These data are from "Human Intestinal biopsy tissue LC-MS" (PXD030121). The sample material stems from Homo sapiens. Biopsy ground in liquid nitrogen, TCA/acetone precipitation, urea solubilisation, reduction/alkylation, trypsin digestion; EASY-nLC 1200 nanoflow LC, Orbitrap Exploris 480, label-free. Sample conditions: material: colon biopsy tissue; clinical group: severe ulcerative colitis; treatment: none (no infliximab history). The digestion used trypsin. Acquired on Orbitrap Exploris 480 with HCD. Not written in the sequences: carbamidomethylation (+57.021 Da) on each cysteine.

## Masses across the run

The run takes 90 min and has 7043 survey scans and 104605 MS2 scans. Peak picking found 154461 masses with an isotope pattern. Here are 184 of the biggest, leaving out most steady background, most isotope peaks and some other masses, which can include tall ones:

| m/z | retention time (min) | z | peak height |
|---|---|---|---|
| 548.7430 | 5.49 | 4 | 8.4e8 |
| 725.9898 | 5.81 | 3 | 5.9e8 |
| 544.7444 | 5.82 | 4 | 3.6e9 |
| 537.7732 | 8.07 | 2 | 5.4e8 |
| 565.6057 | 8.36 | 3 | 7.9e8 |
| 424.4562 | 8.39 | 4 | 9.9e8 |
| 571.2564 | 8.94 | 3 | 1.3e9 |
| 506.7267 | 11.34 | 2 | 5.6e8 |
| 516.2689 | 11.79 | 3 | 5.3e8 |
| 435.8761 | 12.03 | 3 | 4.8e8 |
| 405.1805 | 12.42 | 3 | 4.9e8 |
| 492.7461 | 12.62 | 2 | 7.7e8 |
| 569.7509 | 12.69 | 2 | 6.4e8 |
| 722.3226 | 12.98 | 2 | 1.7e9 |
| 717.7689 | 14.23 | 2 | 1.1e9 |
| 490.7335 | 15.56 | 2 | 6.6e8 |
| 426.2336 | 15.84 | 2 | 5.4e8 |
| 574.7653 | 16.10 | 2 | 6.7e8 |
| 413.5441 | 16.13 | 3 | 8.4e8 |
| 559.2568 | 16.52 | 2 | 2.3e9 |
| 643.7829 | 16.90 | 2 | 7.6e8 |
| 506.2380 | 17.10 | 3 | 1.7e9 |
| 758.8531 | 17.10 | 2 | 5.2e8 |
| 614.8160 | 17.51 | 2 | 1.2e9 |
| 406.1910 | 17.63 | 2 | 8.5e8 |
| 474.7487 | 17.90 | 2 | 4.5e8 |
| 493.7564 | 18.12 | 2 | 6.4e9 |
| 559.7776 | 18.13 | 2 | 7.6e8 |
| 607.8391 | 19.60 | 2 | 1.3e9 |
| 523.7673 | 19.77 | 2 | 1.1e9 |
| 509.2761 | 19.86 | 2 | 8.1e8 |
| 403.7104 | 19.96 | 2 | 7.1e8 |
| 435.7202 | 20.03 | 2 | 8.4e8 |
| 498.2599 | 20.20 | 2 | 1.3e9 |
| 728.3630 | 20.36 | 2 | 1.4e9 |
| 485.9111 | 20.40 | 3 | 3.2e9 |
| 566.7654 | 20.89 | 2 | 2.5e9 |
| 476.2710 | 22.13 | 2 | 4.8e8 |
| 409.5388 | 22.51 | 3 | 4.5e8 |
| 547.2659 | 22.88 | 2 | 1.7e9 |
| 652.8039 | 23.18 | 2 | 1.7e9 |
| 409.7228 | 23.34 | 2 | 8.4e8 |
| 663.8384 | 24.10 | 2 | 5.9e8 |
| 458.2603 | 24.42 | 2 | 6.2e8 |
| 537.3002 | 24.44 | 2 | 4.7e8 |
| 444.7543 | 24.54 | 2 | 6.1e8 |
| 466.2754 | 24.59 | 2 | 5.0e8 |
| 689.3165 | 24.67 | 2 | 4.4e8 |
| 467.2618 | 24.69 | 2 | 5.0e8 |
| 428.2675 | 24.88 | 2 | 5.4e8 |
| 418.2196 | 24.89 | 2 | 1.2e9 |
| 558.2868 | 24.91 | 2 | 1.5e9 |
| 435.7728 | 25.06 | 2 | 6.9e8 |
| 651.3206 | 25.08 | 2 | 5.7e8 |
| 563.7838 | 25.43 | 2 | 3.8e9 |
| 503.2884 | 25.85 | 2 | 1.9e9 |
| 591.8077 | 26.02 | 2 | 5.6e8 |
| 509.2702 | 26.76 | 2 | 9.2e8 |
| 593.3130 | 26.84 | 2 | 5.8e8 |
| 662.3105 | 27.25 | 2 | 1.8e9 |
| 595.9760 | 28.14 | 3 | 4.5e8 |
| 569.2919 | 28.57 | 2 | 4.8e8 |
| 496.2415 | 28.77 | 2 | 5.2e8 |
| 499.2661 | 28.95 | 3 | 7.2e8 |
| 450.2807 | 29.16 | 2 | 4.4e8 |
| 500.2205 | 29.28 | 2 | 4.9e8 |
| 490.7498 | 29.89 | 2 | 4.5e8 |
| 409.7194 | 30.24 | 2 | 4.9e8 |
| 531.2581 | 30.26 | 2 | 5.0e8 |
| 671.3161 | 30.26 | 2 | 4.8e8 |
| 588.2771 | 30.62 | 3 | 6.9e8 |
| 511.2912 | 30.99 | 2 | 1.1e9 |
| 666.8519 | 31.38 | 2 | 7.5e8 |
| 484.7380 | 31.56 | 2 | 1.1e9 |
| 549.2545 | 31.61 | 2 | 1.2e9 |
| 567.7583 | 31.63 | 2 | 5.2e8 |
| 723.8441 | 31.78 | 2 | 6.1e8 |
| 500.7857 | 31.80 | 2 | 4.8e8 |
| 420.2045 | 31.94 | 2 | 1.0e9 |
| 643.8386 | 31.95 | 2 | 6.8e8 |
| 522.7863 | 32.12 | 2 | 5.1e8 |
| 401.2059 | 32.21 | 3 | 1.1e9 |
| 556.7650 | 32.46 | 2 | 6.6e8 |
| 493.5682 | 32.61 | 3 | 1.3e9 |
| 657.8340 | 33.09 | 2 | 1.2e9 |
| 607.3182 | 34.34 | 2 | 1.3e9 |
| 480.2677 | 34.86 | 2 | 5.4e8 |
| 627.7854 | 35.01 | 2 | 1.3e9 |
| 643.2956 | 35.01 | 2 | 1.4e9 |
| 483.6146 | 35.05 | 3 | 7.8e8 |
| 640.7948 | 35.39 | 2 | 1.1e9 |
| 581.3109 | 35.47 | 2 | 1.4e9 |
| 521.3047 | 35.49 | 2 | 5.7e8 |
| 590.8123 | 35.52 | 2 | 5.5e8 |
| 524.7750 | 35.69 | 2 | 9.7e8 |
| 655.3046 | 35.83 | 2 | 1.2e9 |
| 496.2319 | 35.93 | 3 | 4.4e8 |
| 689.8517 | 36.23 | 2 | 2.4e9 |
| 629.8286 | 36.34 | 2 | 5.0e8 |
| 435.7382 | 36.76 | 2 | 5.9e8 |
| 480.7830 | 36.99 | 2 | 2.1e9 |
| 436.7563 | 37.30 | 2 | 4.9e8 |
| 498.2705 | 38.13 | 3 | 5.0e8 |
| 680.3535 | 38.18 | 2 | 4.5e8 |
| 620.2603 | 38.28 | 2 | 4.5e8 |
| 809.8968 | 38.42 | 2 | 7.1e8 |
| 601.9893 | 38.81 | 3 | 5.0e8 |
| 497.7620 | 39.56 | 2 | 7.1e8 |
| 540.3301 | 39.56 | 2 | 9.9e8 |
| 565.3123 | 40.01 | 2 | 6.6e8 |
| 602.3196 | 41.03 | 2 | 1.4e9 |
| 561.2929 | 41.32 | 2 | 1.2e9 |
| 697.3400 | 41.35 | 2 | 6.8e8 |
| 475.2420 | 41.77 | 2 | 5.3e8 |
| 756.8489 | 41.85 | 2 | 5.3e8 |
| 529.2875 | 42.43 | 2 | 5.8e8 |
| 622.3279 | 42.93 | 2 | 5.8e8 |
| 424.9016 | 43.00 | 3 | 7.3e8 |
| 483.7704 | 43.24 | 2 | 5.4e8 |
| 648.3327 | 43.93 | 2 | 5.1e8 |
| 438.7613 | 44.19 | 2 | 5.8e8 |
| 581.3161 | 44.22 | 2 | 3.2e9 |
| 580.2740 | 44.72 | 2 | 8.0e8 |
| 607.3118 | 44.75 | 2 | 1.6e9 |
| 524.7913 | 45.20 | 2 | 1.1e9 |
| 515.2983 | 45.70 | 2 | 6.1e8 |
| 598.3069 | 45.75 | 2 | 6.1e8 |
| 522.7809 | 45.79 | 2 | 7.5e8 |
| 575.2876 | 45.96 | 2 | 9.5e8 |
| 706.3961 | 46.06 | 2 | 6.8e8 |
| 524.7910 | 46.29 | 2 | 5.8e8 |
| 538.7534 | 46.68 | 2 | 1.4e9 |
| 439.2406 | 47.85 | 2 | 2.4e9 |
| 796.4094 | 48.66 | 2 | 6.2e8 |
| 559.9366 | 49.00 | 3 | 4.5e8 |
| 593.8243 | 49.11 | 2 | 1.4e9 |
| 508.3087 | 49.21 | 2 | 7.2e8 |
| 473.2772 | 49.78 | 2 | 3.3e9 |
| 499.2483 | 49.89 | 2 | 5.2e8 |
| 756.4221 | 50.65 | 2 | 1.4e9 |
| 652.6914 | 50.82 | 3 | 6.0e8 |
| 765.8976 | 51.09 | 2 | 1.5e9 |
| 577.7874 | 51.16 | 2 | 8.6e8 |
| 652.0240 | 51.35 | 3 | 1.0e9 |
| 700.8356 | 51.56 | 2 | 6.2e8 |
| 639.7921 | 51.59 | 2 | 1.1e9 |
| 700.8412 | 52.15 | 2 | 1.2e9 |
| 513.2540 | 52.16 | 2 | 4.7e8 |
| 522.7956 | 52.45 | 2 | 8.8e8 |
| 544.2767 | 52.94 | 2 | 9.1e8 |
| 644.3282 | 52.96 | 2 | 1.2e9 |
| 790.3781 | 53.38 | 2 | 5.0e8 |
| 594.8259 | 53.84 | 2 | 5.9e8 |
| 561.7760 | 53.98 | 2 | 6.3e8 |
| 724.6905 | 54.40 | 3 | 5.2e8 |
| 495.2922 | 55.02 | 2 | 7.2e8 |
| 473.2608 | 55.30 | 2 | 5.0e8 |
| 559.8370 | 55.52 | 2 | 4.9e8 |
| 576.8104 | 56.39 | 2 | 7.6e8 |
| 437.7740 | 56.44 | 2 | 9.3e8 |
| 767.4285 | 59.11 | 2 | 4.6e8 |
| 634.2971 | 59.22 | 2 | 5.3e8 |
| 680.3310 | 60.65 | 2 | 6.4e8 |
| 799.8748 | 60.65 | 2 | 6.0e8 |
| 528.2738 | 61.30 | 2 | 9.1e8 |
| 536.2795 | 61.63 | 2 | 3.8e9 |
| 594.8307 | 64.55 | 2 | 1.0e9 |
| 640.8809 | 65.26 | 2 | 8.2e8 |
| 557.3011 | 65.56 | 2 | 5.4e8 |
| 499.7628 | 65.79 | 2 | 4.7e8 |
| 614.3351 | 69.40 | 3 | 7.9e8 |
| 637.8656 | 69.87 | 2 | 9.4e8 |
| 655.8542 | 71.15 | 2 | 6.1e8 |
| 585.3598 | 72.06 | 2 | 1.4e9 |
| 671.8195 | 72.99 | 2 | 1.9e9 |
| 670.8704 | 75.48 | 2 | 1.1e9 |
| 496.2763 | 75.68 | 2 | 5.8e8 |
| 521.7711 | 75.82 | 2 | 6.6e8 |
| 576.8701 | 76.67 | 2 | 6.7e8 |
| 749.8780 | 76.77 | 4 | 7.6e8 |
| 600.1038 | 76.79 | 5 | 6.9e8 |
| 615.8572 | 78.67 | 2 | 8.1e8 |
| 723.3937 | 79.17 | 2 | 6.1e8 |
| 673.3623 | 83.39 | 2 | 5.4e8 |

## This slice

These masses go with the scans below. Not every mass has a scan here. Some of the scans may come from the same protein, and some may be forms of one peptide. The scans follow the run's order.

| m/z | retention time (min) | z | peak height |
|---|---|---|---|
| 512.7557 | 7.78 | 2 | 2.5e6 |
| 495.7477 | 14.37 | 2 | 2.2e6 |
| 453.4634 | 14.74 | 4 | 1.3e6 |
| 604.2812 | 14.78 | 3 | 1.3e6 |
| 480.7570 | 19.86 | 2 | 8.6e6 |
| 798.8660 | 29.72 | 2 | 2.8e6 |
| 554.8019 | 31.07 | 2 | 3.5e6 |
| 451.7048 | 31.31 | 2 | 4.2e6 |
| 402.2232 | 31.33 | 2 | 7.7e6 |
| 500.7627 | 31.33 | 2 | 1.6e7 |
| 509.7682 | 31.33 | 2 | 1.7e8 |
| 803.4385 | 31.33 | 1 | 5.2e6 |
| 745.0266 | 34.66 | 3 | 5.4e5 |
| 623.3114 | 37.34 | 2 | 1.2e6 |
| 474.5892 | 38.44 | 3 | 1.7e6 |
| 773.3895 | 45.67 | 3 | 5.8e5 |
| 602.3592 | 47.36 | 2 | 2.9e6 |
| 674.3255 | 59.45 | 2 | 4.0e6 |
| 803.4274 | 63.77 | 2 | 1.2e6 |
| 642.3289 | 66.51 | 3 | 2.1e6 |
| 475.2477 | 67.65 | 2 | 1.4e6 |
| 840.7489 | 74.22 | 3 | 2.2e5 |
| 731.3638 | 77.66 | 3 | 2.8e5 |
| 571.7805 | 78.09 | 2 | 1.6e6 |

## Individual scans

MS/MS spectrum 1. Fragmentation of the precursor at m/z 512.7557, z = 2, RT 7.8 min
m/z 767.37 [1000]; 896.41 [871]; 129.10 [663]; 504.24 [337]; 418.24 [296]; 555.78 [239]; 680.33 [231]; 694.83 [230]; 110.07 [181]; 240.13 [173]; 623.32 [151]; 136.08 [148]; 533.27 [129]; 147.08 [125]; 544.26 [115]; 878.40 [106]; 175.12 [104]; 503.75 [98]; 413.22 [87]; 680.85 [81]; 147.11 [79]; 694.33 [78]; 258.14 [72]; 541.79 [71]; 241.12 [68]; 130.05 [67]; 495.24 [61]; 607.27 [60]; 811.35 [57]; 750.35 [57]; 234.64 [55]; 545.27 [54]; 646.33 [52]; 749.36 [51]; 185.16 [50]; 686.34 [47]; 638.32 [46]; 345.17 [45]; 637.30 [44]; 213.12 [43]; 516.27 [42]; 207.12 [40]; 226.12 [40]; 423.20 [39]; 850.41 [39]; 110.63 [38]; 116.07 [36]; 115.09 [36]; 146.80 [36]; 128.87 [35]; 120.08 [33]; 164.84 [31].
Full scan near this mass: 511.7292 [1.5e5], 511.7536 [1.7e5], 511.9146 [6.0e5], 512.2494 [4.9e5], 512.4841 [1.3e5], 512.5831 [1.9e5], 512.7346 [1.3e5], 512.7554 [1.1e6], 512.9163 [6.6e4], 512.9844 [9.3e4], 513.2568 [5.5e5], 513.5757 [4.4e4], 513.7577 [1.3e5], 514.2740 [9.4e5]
Top hit: KESFDGSVR (near certain)
Fragment annotation:
- y7, 767.37
- y8, 896.41
- p-NH3^2, 504.24
- y4, 418.24
- y6, 680.33
- b2-H2O, 240.13
- y5, 533.27
- y8-H2O, 878.40
- y1, 175.12
- p-H2O^2, 503.75
- b2, 258.14
- b2-NH3, 241.12
- b5, 607.27
- y7-H2O, 749.36
- b3, 345.17
- immonium F, 120.08

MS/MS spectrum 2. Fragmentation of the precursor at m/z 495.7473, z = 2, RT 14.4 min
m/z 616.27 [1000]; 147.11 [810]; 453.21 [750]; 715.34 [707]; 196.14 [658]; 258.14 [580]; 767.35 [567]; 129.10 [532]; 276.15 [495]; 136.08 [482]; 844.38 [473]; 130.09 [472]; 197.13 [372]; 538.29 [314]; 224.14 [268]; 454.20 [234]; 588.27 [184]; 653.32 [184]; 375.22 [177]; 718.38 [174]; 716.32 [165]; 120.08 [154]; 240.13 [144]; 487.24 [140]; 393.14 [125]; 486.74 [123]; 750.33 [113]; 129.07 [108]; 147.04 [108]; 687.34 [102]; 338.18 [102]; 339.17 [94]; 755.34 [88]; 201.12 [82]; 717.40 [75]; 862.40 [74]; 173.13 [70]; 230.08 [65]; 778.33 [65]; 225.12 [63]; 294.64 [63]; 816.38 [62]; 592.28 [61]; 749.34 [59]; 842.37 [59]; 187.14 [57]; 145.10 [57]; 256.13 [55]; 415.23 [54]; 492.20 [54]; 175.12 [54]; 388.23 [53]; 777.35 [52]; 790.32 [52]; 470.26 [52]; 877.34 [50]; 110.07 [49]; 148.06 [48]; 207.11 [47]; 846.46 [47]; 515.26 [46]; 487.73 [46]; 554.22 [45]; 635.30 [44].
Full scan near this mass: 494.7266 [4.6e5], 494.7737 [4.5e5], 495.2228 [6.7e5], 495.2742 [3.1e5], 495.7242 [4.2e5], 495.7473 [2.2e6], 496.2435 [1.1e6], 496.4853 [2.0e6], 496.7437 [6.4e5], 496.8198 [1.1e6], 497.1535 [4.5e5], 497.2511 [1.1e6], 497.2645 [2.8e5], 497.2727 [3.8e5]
Top hit: unknown

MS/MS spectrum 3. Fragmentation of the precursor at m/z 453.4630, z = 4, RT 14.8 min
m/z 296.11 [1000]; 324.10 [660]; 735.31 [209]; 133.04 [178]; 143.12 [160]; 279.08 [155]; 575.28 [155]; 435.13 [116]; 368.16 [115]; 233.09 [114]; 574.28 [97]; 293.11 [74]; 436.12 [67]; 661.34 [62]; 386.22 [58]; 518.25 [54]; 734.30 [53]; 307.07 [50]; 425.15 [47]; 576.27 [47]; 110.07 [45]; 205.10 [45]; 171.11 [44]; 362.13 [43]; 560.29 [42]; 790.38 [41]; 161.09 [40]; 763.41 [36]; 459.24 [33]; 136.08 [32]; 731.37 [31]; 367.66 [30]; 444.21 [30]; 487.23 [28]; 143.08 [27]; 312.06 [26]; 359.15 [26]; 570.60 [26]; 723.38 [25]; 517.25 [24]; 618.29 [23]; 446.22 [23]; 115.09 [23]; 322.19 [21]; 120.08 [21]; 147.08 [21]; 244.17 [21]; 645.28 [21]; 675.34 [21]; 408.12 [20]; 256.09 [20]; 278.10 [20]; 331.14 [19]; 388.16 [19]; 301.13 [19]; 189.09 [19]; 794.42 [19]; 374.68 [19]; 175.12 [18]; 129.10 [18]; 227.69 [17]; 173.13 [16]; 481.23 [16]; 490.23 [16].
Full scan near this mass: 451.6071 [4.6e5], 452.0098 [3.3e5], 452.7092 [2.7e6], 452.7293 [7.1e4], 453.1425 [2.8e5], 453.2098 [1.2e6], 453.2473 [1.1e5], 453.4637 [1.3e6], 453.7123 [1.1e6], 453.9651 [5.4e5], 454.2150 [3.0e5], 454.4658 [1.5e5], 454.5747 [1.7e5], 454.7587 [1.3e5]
Top hit: TSYHSSLGSTETTHFR (very likely)
Fragment annotation:
- y5, 661.34
- y9^2, 518.25
- immonium H, 110.07
- y4, 560.29
- y6, 790.38
- a2, 161.09
- y3, 459.24
- immonium Y, 136.08
- y13^3, 487.23
- y15^3, 570.60
- y7^2, 446.22
- y2, 322.19
- immonium F, 120.08
- b2, 189.09
- y1, 175.12
- y8-NH3^2, 481.23

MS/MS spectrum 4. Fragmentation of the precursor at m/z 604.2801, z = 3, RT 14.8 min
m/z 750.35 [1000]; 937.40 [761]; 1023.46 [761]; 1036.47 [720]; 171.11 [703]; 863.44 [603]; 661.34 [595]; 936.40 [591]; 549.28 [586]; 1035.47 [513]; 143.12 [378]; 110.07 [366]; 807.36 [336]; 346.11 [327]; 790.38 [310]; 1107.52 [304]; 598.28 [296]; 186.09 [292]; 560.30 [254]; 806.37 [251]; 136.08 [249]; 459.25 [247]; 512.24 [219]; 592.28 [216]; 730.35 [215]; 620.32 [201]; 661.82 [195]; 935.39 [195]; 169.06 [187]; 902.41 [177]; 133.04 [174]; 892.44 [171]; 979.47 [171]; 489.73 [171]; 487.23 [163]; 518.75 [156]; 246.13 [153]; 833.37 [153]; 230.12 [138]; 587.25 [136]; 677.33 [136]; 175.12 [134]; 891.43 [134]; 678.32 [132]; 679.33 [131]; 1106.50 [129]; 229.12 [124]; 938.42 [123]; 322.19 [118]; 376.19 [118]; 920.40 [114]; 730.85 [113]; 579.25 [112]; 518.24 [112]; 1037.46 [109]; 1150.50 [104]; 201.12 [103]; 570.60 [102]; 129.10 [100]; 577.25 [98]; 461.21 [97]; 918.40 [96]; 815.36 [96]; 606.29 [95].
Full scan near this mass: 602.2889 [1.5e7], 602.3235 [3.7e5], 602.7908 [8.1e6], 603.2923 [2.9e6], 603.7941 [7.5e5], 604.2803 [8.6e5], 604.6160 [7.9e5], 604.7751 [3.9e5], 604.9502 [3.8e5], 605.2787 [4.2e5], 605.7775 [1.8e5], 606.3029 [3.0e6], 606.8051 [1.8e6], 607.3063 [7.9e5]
Same neutral mass as scan 3, in a different charge state and at about the same time. The peaks in common include that scan's y1, y2, y3, y4, y5, y6, y9^2 and y13^3.
Top hit: TSYHSSLGSTETTHFR (near certain)
Fragment annotation:
- y5, 661.34
- y9, 1035.47
- immonium H, 110.07
- y6, 790.38
- p-H2O^3, 598.28
- y4, 560.30
- immonium Y, 136.08
- y3, 459.25
- y13^2, 730.35
- y12^2, 661.82
- b9-H2O, 902.41
- y8^2, 489.73
- y13^3, 487.23
- b8, 833.37
- y1, 175.12
- y7, 891.43
- y2, 322.19
- b9, 920.40
- y9^2, 518.24
- b11, 1150.50
- b8-H2O, 815.36

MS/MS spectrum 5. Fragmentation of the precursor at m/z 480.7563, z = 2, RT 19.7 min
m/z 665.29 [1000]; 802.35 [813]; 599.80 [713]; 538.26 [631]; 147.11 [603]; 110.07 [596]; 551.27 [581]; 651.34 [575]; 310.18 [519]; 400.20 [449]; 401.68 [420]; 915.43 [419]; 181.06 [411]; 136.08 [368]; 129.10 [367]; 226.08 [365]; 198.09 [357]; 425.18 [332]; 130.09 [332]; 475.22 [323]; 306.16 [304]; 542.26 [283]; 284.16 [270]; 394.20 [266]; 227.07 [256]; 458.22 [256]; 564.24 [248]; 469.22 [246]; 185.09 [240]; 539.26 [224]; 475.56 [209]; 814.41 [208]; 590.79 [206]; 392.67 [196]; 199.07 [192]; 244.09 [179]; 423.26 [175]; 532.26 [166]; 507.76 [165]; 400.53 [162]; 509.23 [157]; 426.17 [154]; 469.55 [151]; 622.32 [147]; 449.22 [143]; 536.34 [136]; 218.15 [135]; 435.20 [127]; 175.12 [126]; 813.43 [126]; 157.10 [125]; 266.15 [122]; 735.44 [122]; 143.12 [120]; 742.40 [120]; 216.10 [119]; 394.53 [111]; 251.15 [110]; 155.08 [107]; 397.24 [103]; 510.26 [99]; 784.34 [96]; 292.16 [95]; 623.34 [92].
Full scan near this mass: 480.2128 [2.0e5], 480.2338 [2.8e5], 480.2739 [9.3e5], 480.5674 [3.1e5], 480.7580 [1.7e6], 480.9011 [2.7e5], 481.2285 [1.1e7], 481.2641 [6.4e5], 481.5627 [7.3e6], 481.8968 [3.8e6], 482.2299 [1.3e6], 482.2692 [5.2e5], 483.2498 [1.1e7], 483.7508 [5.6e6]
Top hit: QD[Dehydrated]AQILYK (likely)
Fragment annotation:
- b5, 538.26
- y1, 147.11
- b6, 651.34
- y2, 310.18
- immonium Y, 136.08
- y1-H2O, 129.10
- b2, 226.08
- a2, 198.09
- b4, 425.18
- y1-NH3, 130.09
- b7, 814.41
- y3, 423.26
- y4, 536.34
- y6, 735.44
- a5, 510.26
- y2-H2O, 292.16

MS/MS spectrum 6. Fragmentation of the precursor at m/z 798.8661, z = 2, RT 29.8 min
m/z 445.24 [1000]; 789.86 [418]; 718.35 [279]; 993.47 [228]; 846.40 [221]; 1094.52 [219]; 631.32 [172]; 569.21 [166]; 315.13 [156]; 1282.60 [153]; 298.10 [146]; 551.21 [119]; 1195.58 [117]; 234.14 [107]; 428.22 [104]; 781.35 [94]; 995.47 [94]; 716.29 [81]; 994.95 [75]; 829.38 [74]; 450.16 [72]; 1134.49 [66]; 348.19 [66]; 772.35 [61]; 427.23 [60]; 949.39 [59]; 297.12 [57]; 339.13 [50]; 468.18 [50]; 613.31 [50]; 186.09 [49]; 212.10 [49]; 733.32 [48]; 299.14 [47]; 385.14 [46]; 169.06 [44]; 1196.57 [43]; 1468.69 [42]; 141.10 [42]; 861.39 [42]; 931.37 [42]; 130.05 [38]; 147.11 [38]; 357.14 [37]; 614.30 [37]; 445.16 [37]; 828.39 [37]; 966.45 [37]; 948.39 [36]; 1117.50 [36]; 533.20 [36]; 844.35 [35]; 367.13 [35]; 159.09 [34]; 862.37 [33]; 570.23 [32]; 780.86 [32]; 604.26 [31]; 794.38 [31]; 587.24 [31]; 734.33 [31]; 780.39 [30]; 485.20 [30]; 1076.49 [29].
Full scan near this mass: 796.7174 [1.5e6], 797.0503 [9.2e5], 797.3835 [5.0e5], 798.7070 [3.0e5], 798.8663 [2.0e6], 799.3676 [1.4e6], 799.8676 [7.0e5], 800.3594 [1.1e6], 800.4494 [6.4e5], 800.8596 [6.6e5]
Top hit: QGESTTFQSWPNSK (near certain)
Fragment annotation:
- y4, 445.24
- p-H2O^2, 789.86
- y6, 718.35
- y8, 993.47
- y7, 846.40
- y9, 1094.52
- y5, 631.32
- b3, 315.13
- y11, 1282.60
- b3-NH3, 298.10
- y10, 1195.58
- y2, 234.14
- y4-NH3, 428.22
- y7-NH3, 829.38
- b10-H2O, 1134.49
- y3, 348.19
- y4-H2O, 427.23
- b9-NH3, 949.39
- b3-H2O, 297.12
- y5-H2O, 613.31
- b2, 186.09
- int PN, 212.10
- b7-H2O, 733.32
- int PNS, 299.14
- b4-NH3, 385.14
- b2-NH3, 169.06
- y13, 1468.69
- y1, 147.11
- y5-NH3, 614.30
- y7-H2O, 828.39
- b9-H2O, 948.39
- immonium W, 159.09
- b6, 604.26
- b6-NH3, 587.24
- b5-H2O, 485.20

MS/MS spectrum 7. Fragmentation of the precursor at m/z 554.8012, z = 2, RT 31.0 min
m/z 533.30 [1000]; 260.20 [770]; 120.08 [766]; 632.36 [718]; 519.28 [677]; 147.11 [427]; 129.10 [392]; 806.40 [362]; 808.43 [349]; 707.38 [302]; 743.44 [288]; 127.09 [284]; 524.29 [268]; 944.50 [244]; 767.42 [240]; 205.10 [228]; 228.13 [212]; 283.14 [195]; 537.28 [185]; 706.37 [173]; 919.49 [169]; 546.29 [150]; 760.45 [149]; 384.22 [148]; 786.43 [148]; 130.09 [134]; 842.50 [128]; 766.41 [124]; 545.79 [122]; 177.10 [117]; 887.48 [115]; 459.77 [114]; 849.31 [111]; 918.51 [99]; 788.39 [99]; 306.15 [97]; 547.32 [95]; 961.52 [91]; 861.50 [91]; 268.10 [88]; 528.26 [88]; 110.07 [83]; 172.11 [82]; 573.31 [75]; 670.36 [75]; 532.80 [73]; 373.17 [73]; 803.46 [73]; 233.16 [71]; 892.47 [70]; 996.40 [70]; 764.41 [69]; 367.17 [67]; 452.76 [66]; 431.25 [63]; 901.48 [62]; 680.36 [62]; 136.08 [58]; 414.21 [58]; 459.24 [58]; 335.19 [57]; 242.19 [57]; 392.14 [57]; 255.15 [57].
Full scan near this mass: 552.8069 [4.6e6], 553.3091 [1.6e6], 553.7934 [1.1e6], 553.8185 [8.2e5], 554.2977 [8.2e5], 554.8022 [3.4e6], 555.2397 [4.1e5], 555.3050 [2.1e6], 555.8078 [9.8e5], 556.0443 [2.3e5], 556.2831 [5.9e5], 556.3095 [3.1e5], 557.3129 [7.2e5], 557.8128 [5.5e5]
Top hit: FGTK[Carbamyl]LGSDIK (very likely) / [Carbamyl]-FGTKLGSDIK (long shot)
Fragment annotation, taking the likeliest candidate:
- y2, 260.20
- immonium F, 120.08
- y6, 632.36
- y5, 519.28
- y1, 147.11
- y1-H2O, 129.10
- b2, 205.10
- p-NH3^2, 546.29
- y7-NH3, 786.43
- y1-NH3, 130.09
- a2, 177.10
- y8-NH3, 887.48
- b3, 306.15
- y9, 961.52
- y7, 803.46
- y8^2, 452.76
- b4-H2O, 459.24
- y2-H2O, 242.19

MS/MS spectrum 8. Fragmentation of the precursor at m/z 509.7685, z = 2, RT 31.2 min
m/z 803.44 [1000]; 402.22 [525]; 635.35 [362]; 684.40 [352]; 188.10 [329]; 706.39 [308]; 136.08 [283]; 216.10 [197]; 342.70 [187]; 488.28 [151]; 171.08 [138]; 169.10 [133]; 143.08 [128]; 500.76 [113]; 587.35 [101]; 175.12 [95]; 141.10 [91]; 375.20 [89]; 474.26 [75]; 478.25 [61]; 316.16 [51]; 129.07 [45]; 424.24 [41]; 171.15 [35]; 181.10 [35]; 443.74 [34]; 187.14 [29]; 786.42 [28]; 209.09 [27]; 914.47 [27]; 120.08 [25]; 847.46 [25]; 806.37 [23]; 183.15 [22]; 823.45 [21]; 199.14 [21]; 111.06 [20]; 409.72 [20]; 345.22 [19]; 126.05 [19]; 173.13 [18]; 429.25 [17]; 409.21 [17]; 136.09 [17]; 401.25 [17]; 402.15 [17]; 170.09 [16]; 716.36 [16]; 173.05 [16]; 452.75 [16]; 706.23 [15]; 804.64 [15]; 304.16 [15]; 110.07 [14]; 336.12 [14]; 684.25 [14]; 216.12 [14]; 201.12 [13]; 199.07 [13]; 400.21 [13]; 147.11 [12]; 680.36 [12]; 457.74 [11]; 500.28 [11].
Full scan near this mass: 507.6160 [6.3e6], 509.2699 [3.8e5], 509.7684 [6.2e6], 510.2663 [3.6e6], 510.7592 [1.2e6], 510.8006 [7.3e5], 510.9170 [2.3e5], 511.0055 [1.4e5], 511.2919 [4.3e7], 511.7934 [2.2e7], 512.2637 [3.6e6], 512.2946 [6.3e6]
Top hit: NTPAFLAER (near certain)
Fragment annotation:
- y7, 803.44
- y7^2, 402.22
- y5, 635.35
- a2, 188.10
- y6, 706.39
- b2, 216.10
- y4, 488.28
- int PA, 169.10
- p-H2O^2, 500.76
- y1, 175.12
- int PA-CO, 141.10
- y3, 375.20
- int PAF, 316.16
- y8-H2O^2, 443.74
- y7-NH3, 786.42
- immonium F, 120.08
- int PAFL, 429.25
- y8^2, 452.75
- y2, 304.16
- b2-NH3, 199.07
Likely also present: GDYPLEAVR (2+, m/z 510.26): b2 173.05, b3 336.12, y3 345.22, y4 474.26, y5 587.35, y6 684.40, y7 847.46

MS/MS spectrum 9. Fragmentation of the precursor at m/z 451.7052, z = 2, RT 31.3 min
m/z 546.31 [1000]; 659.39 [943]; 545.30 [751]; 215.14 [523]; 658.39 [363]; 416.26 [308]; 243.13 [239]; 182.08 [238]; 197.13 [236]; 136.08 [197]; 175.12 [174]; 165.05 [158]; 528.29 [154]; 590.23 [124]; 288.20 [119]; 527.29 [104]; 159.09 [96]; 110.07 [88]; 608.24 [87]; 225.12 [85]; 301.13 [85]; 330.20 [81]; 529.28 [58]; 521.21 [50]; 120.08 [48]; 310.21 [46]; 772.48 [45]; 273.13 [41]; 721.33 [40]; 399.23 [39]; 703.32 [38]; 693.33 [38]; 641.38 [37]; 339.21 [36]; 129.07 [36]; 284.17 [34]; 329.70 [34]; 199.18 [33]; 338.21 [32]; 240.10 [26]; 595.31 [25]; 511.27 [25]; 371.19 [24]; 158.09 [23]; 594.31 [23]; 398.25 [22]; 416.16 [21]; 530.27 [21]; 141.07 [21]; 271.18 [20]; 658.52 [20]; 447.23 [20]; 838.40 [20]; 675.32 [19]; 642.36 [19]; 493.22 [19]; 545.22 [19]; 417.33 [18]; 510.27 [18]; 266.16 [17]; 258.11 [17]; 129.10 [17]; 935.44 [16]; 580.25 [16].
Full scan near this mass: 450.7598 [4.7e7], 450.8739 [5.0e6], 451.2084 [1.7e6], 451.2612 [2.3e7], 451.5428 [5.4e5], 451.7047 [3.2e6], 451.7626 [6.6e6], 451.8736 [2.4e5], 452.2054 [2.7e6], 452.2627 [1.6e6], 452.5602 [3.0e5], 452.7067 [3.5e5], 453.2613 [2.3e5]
Top hit: HYGYSLY (toss-up)
Fragment annotation:
- y1, 182.08
- immonium Y, 136.08
- b5-H2O, 590.23
- immonium H, 110.07
- b5, 608.24
- b2, 301.13
- b4, 521.21
- a2, 273.13
- b6, 721.33
- b6-H2O, 703.32
- a6, 693.33
- a5, 580.25

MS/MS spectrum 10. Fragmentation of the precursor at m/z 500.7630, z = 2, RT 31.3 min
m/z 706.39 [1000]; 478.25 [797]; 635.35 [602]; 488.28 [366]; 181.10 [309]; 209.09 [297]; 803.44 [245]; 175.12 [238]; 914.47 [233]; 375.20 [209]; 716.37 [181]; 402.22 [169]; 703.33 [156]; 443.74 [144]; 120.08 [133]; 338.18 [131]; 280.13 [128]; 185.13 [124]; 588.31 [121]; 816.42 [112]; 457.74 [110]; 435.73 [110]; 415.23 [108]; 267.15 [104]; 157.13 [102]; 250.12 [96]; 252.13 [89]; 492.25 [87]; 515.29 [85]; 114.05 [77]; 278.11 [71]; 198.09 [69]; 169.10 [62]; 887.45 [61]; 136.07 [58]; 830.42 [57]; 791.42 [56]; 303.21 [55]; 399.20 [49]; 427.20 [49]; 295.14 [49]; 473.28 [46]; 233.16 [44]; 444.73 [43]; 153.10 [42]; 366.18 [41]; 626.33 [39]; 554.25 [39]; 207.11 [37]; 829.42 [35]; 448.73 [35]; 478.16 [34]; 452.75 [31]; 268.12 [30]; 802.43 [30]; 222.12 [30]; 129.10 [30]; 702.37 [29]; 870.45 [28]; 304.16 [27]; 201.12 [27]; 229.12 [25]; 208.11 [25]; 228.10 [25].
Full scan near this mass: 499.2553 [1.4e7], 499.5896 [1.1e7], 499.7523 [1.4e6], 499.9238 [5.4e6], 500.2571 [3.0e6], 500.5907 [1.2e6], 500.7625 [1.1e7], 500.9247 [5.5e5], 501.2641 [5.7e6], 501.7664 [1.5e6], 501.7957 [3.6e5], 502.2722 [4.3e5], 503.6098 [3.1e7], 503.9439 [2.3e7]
Compared with scan 8, this peptide measures about 18.01 Da lighter. Shared peaks include that scan's y1, y2, y3, y4, y5, y6, y7 and y7^2. Moved by the same mass, divided by the ion's charge: that scan's b2 to 198.09, y8^2 to 443.74.
Top hit: NT[Dehydrated]PAFLAER (very likely)
Fragment annotation:
- y6, 706.39
- y5, 635.35
- y4, 488.28
- int T[Dehydrated]P, 181.10
- y7, 803.44
- y1, 175.12
- y3, 375.20
- y7^2, 402.22
- y8^2, 443.74
- immonium F, 120.08
- a4, 338.18
- int LA, 185.13
- a3, 267.15
- int LA-CO, 157.13
- int T[Dehydrated]PA, 252.13
- p-NH3^2, 492.25
- b3-NH3, 278.11
- b2, 198.09
- int PA, 169.10
- int T[Dehydrated]PAF, 399.20
- b3, 295.14
- int T[Dehydrated]P-CO, 153.10
- b4, 366.18
- b6, 626.33
- y2, 304.16

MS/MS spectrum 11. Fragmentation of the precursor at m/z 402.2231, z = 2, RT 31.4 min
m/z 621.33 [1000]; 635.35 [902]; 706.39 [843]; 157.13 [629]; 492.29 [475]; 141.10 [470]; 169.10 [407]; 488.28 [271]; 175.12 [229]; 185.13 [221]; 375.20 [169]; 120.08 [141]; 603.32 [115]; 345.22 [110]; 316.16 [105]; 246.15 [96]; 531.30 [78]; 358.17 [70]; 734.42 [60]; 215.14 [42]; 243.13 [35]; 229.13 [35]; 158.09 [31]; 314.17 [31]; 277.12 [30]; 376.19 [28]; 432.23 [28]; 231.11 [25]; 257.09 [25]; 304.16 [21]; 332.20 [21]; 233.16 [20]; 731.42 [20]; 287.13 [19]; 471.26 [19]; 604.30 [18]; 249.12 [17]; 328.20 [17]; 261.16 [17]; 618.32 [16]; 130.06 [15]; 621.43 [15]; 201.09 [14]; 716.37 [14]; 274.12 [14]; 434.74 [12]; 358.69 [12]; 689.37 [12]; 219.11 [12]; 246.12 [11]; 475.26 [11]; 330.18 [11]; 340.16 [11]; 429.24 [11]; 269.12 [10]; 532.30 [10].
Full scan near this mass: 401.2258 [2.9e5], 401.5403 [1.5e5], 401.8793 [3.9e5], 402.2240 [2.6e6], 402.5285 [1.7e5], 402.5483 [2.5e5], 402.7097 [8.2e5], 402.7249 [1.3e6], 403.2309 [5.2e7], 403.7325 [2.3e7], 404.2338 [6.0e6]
Relative to scan 8, the neutral mass is about 215.09 Da lighter. The two peak together, so the shorter may have broken off the longer in the ion source. Shared peaks include that scan's y1, y2, y3, y4, y5 and y6.
Top hit: PAFLAER (near certain)
Fragment annotation:
- y5, 635.35
- y6, 706.39
- int LA-CO, 157.13
- a2, 141.10
- b2, 169.10
- y4, 488.28
- y1, 175.12
- int LA, 185.13
- y3, 375.20
- immonium F, 120.08
- b3, 316.16
- y3-NH3, 358.17
- y1-NH3, 158.09
- int LAE, 314.17
- y2, 304.16
- int AFL, 332.20
- int FL-CO, 233.16
- y2-NH3, 287.13
- y4-NH3, 471.26
- int FL, 261.16
- y5-NH3, 618.32
- int AE, 201.09
- y6-NH3, 689.37
- int AF, 219.11
- b4, 429.24

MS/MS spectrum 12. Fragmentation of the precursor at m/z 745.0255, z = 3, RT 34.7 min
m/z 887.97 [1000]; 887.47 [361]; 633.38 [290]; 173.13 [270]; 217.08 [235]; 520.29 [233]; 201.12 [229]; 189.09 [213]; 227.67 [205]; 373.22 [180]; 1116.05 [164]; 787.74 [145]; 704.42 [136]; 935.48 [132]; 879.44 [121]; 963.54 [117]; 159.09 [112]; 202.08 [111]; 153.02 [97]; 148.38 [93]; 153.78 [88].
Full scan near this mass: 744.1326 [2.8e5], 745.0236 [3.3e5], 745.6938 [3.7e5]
Top hit: SEESTTVHSSPGATGTALFPTR (very likely)
Fragment annotation:
- y5, 633.38
- b2, 217.08
- y4, 520.29
- a2, 189.09
- y3, 373.22
- y6, 704.42
- y19-H2O^2, 935.48
- y9, 963.54

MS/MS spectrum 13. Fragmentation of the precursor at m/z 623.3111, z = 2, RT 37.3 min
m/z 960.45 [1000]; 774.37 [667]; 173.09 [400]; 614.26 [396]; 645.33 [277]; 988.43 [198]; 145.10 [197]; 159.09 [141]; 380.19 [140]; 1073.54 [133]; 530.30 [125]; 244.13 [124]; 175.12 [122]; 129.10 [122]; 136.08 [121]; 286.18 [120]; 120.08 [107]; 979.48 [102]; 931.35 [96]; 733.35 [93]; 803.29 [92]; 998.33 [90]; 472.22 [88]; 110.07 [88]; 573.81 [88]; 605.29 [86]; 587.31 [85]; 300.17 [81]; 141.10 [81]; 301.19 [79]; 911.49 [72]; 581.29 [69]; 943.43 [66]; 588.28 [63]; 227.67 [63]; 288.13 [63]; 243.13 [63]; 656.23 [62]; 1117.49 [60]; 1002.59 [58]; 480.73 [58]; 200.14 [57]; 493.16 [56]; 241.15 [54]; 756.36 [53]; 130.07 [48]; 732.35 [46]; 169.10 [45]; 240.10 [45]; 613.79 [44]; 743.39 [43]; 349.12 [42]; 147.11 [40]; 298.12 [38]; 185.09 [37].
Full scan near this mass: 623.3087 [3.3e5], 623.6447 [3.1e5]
Top hit: TAIWEDQNLR (near certain)
Fragment annotation:
- y7, 960.45
- y6, 774.37
- b2, 173.09
- y5, 645.33
- a2, 145.10
- immonium W, 159.09
- y8, 1073.54
- y4, 530.30
- y1, 175.12
- b3, 286.18
- y7-NH3^2, 472.22
- int IW, 300.17
- y7-NH3, 943.43
- y7^2, 480.73
- y6-H2O, 756.36

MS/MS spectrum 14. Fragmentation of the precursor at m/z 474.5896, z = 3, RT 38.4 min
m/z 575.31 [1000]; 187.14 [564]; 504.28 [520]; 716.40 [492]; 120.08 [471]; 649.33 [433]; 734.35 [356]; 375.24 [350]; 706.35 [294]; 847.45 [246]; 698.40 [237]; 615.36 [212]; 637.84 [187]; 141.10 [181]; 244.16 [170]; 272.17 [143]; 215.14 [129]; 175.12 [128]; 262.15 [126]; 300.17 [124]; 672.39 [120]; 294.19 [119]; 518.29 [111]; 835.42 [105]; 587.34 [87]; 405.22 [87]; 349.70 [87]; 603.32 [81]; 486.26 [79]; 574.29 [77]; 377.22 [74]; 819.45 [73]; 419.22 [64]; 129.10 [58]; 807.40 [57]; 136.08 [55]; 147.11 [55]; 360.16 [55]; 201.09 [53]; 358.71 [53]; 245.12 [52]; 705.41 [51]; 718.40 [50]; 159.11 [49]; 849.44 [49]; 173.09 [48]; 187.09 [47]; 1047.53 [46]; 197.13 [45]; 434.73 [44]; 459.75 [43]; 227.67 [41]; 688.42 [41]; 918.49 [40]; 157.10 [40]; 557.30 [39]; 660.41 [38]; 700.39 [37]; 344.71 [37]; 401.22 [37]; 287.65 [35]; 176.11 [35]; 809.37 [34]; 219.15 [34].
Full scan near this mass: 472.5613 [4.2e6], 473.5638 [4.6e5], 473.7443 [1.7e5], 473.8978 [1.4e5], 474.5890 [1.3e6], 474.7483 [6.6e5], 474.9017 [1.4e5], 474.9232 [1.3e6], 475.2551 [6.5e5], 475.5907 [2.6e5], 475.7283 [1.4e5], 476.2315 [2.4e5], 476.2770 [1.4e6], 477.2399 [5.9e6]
Top hit: FTRPLTMAELSR (near certain)
Fragment annotation:
- y5, 575.31
- int LT-CO, 187.14
- y4, 504.28
- b6, 716.40
- immonium F, 120.08
- y3, 375.24
- y6, 706.35
- b7, 847.45
- b6-H2O, 698.40
- b5, 615.36
- y11^2, 637.84
- int LT, 215.14
- y1, 175.12
- y2, 262.15
- b3, 405.22
- b6-H2O^2, 349.70
- y4-H2O, 486.26
- a3, 377.22
- a7, 819.45
- y7, 807.40
- int AE, 201.09
- b6^2, 358.71
- y2-NH3, 245.12
- int AE-CO, 173.09
- b9, 1047.53
- b8^2, 459.75
- a6, 688.42
- b8, 918.49
- y5-H2O, 557.30

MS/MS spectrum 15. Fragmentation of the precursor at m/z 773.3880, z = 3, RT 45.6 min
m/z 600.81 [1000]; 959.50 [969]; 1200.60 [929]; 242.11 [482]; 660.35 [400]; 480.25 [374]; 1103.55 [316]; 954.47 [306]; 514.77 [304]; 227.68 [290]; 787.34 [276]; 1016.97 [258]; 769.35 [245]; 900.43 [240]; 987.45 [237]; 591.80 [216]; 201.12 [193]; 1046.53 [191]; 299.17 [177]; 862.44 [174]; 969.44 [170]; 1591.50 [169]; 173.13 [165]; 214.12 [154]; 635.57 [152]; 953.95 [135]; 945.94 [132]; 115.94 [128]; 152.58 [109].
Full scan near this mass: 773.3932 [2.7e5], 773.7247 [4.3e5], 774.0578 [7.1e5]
Top hit: LSPSSTETTTLPGSPTTPSLSEK (very likely)
Fragment annotation:
- y12^2, 600.81
- y9, 959.50
- y12, 1200.60
- int PGS, 242.11
- y6, 660.35
- y9^2, 480.25
- y11, 1103.55
- y10-H2O^2, 514.77
- b10-H2O, 987.45
- y12-H2O^2, 591.80
- b2, 201.12
- y10, 1046.53
- y8, 862.44
- a2, 173.13

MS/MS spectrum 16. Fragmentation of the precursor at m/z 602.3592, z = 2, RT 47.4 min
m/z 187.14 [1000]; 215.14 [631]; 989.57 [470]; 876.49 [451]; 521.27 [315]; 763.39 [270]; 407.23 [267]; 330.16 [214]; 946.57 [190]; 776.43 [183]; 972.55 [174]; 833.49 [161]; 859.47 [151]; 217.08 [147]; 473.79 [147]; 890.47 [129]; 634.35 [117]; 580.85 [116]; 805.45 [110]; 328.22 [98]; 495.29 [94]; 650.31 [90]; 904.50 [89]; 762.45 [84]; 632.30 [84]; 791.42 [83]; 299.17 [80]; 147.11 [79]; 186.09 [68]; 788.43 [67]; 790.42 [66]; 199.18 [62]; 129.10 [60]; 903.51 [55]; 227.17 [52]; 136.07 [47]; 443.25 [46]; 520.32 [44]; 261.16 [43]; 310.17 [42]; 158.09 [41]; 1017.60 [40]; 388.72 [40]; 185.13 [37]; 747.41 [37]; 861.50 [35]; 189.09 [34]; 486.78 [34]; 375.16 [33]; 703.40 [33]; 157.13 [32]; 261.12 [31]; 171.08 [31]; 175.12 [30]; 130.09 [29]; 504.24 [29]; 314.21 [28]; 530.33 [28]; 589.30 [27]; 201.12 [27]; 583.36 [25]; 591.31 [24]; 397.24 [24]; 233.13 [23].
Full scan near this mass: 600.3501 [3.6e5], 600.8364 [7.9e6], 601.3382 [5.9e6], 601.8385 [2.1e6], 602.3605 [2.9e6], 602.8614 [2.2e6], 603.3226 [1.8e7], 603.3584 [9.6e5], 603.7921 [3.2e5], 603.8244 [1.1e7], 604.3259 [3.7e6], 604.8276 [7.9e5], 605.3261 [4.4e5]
Top hit: TLLAK[Carbamyl]NLPYK (very likely)
Fragment annotation:
- a2, 187.14
- b2, 215.14
- y8, 989.57
- y7, 876.49
- y3, 407.23
- y8-NH3, 972.55
- y7-NH3, 859.47
- y5, 634.35
- y6, 805.45
- b3, 328.22
- y8^2, 495.29
- y1, 147.11
- y6-NH3, 788.43
- int LL-CO, 199.18
- y1-H2O, 129.10
- int LL, 227.17
- immonium Y, 136.07
- y2, 310.17
- int LA, 185.13
- y8-NH3^2, 486.78
- int LA-CO, 157.13
- int PY, 261.12
- y1-NH3, 130.09
- int PY-CO, 233.13

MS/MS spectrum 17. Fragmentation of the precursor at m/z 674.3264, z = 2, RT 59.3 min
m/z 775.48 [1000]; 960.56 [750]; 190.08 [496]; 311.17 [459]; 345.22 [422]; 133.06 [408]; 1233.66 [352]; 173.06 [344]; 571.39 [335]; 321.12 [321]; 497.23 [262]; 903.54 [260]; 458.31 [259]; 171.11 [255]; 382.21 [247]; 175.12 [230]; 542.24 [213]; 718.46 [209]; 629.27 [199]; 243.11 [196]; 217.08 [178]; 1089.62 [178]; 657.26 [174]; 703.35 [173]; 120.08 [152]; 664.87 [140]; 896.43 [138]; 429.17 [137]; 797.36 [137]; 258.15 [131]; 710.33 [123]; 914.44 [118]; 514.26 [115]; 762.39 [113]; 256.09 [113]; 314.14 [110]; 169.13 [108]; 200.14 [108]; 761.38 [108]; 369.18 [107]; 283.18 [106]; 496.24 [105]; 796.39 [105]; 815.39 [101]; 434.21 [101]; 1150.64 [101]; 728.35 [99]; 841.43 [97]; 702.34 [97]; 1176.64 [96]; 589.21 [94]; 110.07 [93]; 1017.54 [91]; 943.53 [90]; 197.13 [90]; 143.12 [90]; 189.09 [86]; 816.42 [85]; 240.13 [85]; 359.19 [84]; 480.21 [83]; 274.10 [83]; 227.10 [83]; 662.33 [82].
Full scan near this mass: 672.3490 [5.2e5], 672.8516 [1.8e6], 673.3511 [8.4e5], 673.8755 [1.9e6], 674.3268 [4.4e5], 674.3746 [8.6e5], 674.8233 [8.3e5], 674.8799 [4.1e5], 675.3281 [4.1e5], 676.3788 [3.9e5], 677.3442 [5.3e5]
Top hit: VSPETVDSVIMGN (near certain)
Fragment annotation:
- y2, 190.08
- y1, 133.06
- y2-NH3, 173.06
- y3, 321.12
- int PETVD, 542.24
- b9-H2O, 896.43
- b8-H2O, 797.36
- b7-H2O, 710.33
- b9, 914.44
- b5, 514.26
- b5-H2O, 496.24
- b8, 815.39
- y4, 434.21
- b7, 728.35

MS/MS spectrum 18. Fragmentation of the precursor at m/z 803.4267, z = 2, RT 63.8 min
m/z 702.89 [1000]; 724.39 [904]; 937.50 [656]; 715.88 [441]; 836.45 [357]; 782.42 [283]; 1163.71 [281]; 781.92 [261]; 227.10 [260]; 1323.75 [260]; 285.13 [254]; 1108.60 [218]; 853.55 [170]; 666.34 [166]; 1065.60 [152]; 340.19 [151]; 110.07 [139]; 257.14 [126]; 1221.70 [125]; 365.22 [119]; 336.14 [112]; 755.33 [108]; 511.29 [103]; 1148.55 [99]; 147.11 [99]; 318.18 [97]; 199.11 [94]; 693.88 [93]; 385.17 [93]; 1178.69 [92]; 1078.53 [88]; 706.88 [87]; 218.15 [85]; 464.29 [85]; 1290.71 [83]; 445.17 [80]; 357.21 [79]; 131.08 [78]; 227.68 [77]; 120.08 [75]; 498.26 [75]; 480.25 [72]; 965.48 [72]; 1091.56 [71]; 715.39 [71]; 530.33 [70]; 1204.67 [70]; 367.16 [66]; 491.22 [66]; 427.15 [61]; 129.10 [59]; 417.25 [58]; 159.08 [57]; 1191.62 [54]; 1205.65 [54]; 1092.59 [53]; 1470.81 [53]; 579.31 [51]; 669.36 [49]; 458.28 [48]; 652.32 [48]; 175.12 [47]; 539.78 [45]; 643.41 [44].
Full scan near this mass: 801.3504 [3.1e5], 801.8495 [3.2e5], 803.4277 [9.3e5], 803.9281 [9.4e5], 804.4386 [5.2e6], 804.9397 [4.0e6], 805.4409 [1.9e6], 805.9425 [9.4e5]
Top hit: SAPELK[Carbamyl]TGISDVFAK (very likely)
Fragment annotation:
- y13^2, 724.39
- y9, 937.50
- y13-NH3^2, 715.88
- y8, 836.45
- int PE, 227.10
- y10, 1108.60
- y6, 666.34
- int PEL, 340.19
- y3, 365.22
- y1, 147.11
- int VFA, 318.18
- int PE-CO, 199.11
- b4, 385.17
- y2, 218.15
- y4, 464.29
- a2, 131.08
- immonium F, 120.08
- b5, 498.26
- b5-H2O, 480.25
- y10-NH3, 1091.56
- y13-H2O^2, 715.39
- b4-H2O, 367.16
- y1-H2O, 129.10
- b2, 159.08
- y5, 579.31
- b6, 669.36

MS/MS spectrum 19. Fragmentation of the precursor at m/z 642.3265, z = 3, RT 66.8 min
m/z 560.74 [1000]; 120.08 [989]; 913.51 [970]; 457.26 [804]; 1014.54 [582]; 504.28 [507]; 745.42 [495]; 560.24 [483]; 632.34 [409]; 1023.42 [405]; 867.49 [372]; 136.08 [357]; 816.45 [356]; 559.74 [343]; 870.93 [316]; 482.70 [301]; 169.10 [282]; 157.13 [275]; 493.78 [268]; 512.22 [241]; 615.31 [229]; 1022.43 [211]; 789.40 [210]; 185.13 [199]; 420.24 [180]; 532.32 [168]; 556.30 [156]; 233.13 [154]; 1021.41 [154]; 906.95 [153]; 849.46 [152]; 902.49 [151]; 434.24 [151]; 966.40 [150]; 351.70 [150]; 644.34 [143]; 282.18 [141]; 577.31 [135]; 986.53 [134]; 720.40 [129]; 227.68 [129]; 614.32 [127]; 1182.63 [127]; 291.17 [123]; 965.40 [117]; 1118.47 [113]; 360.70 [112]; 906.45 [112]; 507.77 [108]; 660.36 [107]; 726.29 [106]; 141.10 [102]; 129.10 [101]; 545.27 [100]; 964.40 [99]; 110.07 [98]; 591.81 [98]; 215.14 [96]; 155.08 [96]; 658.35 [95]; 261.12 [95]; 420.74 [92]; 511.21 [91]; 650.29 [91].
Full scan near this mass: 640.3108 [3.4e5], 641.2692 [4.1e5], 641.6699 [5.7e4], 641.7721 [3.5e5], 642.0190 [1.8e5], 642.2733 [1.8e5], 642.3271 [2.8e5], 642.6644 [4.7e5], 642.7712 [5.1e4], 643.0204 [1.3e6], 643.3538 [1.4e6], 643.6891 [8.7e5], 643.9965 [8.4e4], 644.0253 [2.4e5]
Top hit: LAFYDHYLIEQIQSGK (near certain)
Fragment annotation:
- immonium F, 120.08
- immonium Y, 136.08
- y14^2, 870.93
- a2, 157.13
- y7, 789.40
- b2, 185.13
- y5, 532.32
- y15^2 isotope, 906.95
- y8, 902.49
- y3, 291.17
- y15^2, 906.45
- y6, 660.36
- y1-H2O, 129.10
- immonium H, 110.07
- y11^2, 658.35

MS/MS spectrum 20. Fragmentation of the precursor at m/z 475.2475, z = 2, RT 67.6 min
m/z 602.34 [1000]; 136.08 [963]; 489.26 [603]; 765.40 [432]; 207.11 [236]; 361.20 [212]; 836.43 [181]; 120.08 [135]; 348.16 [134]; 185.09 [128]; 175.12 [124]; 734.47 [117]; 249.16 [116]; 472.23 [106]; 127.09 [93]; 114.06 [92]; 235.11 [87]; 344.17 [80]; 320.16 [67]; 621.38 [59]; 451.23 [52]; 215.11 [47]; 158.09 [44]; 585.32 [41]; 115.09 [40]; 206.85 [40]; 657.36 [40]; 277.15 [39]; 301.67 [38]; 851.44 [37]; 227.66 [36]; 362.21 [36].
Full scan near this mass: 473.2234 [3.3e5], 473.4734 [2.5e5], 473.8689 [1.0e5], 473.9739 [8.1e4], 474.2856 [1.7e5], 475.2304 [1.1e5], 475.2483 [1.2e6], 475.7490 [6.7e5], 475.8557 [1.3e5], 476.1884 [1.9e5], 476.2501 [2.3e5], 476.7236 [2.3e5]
Top hit: [Acetyl]-AAYLQWR (near certain)
Fragment annotation:
- y4, 602.34
- immonium Y, 136.08
- y3, 489.26
- y5, 765.40
- int AY-CO, 207.11
- y2, 361.20
- y6, 836.43
- b3, 348.16
- b2, 185.09
- y1, 175.12
- int YL-CO, 249.16
- y3-NH3, 472.23
- b1, 114.06
- int AY, 235.11
- y2-NH3, 344.17
- a3, 320.16
- y1-NH3, 158.09
- y4-NH3, 585.32
- int YL, 277.15
- y4^2, 301.67

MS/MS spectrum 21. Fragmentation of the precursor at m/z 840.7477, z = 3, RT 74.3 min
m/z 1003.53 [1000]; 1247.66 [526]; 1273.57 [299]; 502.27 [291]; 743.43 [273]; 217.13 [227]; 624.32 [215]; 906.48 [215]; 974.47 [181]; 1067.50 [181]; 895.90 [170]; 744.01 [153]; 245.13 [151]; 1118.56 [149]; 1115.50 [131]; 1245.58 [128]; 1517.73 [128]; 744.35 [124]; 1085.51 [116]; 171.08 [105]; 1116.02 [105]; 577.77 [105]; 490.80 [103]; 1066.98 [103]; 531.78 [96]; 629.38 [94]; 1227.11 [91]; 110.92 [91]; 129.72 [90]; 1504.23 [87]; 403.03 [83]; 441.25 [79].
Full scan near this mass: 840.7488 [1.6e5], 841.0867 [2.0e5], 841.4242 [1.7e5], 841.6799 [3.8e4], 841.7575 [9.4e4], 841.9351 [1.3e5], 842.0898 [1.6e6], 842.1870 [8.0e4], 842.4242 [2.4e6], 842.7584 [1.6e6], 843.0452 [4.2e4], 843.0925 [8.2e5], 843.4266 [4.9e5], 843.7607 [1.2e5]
Top hit: VWEDRPSSAGSTPFPYNPLIMR (very likely)
Fragment annotation:
- y8, 1003.53
- y10, 1247.66
- b12, 1273.57
- y8^2, 502.27
- y6, 743.43
- int PF-CO, 217.13
- y10^2, 624.32
- y7, 906.48
- b10-H2O, 1067.50
- int PF, 245.13
- a12, 1245.58
- b14, 1517.73
- b10, 1085.51
- b11-H2O^2, 577.77
- y5, 629.38

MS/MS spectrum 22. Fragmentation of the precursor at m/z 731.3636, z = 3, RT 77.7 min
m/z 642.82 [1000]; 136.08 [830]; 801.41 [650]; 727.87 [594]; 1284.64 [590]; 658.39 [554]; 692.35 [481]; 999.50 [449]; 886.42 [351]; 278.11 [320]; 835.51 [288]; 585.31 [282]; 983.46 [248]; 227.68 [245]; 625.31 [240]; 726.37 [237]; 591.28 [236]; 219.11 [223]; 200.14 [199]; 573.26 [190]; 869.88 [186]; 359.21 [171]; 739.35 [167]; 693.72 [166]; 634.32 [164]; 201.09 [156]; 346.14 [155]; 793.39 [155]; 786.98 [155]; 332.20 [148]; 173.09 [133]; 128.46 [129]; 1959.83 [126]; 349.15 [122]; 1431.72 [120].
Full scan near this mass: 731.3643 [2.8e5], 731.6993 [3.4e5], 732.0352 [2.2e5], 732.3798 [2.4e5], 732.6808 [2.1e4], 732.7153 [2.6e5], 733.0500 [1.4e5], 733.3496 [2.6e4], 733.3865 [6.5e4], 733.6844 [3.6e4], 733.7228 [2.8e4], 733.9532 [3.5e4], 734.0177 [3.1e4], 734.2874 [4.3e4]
Top hit: EAYNLFAVN[Deamidated]GILFNHESPR (near certain)
Fragment annotation:
- y11^2, 642.82
- immonium Y, 136.08
- y14^2, 801.41
- y13^2, 727.87
- y11, 1284.64
- y12^2, 692.35
- y8, 999.50
- y7, 886.42
- int YN, 278.11
- y10^2, 585.31
- y5, 625.31
- b5, 591.28
- int FA, 219.11
- b5-H2O, 573.26
- y3, 359.21
- y6, 739.35
- b2, 201.09
- b3-H2O, 346.14
- a2, 173.09
- int AYN, 349.15

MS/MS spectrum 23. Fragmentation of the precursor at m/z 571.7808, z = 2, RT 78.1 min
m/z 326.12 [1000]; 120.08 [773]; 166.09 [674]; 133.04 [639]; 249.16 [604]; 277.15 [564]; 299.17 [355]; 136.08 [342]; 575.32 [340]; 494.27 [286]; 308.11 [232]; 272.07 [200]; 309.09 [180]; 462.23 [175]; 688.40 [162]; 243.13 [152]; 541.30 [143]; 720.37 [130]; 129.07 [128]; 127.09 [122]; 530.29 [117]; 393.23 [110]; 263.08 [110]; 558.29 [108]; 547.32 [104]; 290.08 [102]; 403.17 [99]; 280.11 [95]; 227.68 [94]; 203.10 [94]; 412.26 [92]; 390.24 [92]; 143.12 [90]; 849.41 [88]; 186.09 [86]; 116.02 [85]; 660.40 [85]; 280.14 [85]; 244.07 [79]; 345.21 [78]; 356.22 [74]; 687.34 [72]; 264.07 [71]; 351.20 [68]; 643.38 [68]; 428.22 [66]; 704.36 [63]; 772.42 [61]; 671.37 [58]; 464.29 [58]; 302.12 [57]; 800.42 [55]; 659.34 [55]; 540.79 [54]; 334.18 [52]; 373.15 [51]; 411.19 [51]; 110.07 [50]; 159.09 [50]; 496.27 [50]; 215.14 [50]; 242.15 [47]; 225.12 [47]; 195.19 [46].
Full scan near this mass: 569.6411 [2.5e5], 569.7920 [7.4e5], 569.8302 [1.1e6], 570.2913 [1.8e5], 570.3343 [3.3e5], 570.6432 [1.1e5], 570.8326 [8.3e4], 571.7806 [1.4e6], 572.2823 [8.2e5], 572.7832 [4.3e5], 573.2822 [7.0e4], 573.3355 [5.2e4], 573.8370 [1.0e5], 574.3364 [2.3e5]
Top hit: IYLGQLECF (near certain)
Fragment annotation:
- y2, 326.12
- immonium F, 120.08
- y1, 166.09
- immonium C(cam), 133.04
- a2, 249.16
- b2, 277.15
- int LGQ, 299.17
- immonium Y, 136.08
- b5, 575.32
- y2-H2O, 308.11
- int EC-H2O, 272.07
- int YLGQ, 462.23
- b6, 688.40
- int LE, 243.13
- b5-NH3, 558.29
- a5, 547.32
- int EC, 290.08
- int LEC, 403.17
- int LGQL, 412.26
- b3, 390.24
- int GQ, 186.09
- a6, 660.40
- int GQLE, 428.22
- b6-NH3, 671.37
- b7-NH3, 800.42
- int YLG, 334.18
- int QL, 242.15
- int LE-H2O, 225.12

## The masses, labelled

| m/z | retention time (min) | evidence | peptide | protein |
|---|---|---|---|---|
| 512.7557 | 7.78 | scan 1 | KESFDGSVR | NCL |
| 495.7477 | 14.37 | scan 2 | unknown | - |
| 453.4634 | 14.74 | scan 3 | TSYHSSLGSTETTHFR | MUC12 |
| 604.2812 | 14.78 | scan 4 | TSYHSSLGSTETTHFR | MUC12 |
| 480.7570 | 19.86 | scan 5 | QD[Dehydrated]AQILYK (uncertain) | ANXA3, if the peptide is right |
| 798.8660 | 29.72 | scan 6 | QGESTTFQSWPNSK | MUC12 |
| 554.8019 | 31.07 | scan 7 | FGTK[Carbamyl]LGSDIK (site uncertain) | ACAA2 |
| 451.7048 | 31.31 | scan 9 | HYGYSLY (only a guess) | ANXA3, if the peptide is right |
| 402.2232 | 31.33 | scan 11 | PAFLAER | ANXA3 |
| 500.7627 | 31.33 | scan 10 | NT[Dehydrated]PAFLAER | ANXA3 |
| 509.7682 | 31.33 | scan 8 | NTPAFLAER | ANXA3 |
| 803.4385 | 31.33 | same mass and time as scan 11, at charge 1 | PAFLAER | ANXA3 |
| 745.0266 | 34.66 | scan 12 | SEESTTVHSSPGATGTALFPTR | MUC12 |
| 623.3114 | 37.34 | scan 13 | TAIWEDQNLR | MUC12 |
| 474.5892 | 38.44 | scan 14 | FTRPLTMAELSR | KTI12 |
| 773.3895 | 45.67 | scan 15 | LSPSSTETTTLPGSPTTPSLSEK | MUC12 |
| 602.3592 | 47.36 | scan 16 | TLLAK[Carbamyl]NLPYK | NCL |
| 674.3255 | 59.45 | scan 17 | VSPETVDSVIMGN | ACAA2 |
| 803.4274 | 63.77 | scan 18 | SAPELK[Carbamyl]TGISDVFAK | NCL |
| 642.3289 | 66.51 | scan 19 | LAFYDHYLIEQIQSGK | ATP8B1 |
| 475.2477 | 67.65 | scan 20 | [Acetyl]-AAYLQWR | VPS11 |
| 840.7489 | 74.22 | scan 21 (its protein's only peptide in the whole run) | VWEDRPSSAGSTPFPYNPLIMR | NCOR2 (rests on one peptide) |
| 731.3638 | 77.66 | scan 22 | EAYNLFAVN[Deamidated]GILFNHESPR | GMDS |
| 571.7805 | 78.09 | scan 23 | IYLGQLECF | GMDS |

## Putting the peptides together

- Scans 1, 16 and 18: 3 peptides of Nucleolin (NCL, P19338). These scans cover residues 319-333, 394-403 and 589-597 of its 710 residues.
- Scans 3, 4, 6, 12, 13 and 15: 5 peptides of Mucin-12 (MUC12, Q9UKN1). These scans cover residues 553-568, 1417-1439, 1632-1653, 3383-3396 and 5431-5440 of its 5478 residues.
- Scans 7 and 17: 2 peptides of 3-ketoacyl-CoA thiolase, mitochondrial (ACAA2, P42765). These scans cover residues 46-58 and 134-143 of its 397 residues.
- Scans 8, 10 and 11: 2 peptides of Annexin A3 (ANXA3, P12429). These scans cover residues 249-257 of its 323 residues. Scans 5 and 9 may belong here too.
- Scans 22 and 23: 2 peptides of GDP-mannose 4,6 dehydratase (GMDS, O60547). These scans cover residues 195-213 and 230-238 of its 372 residues.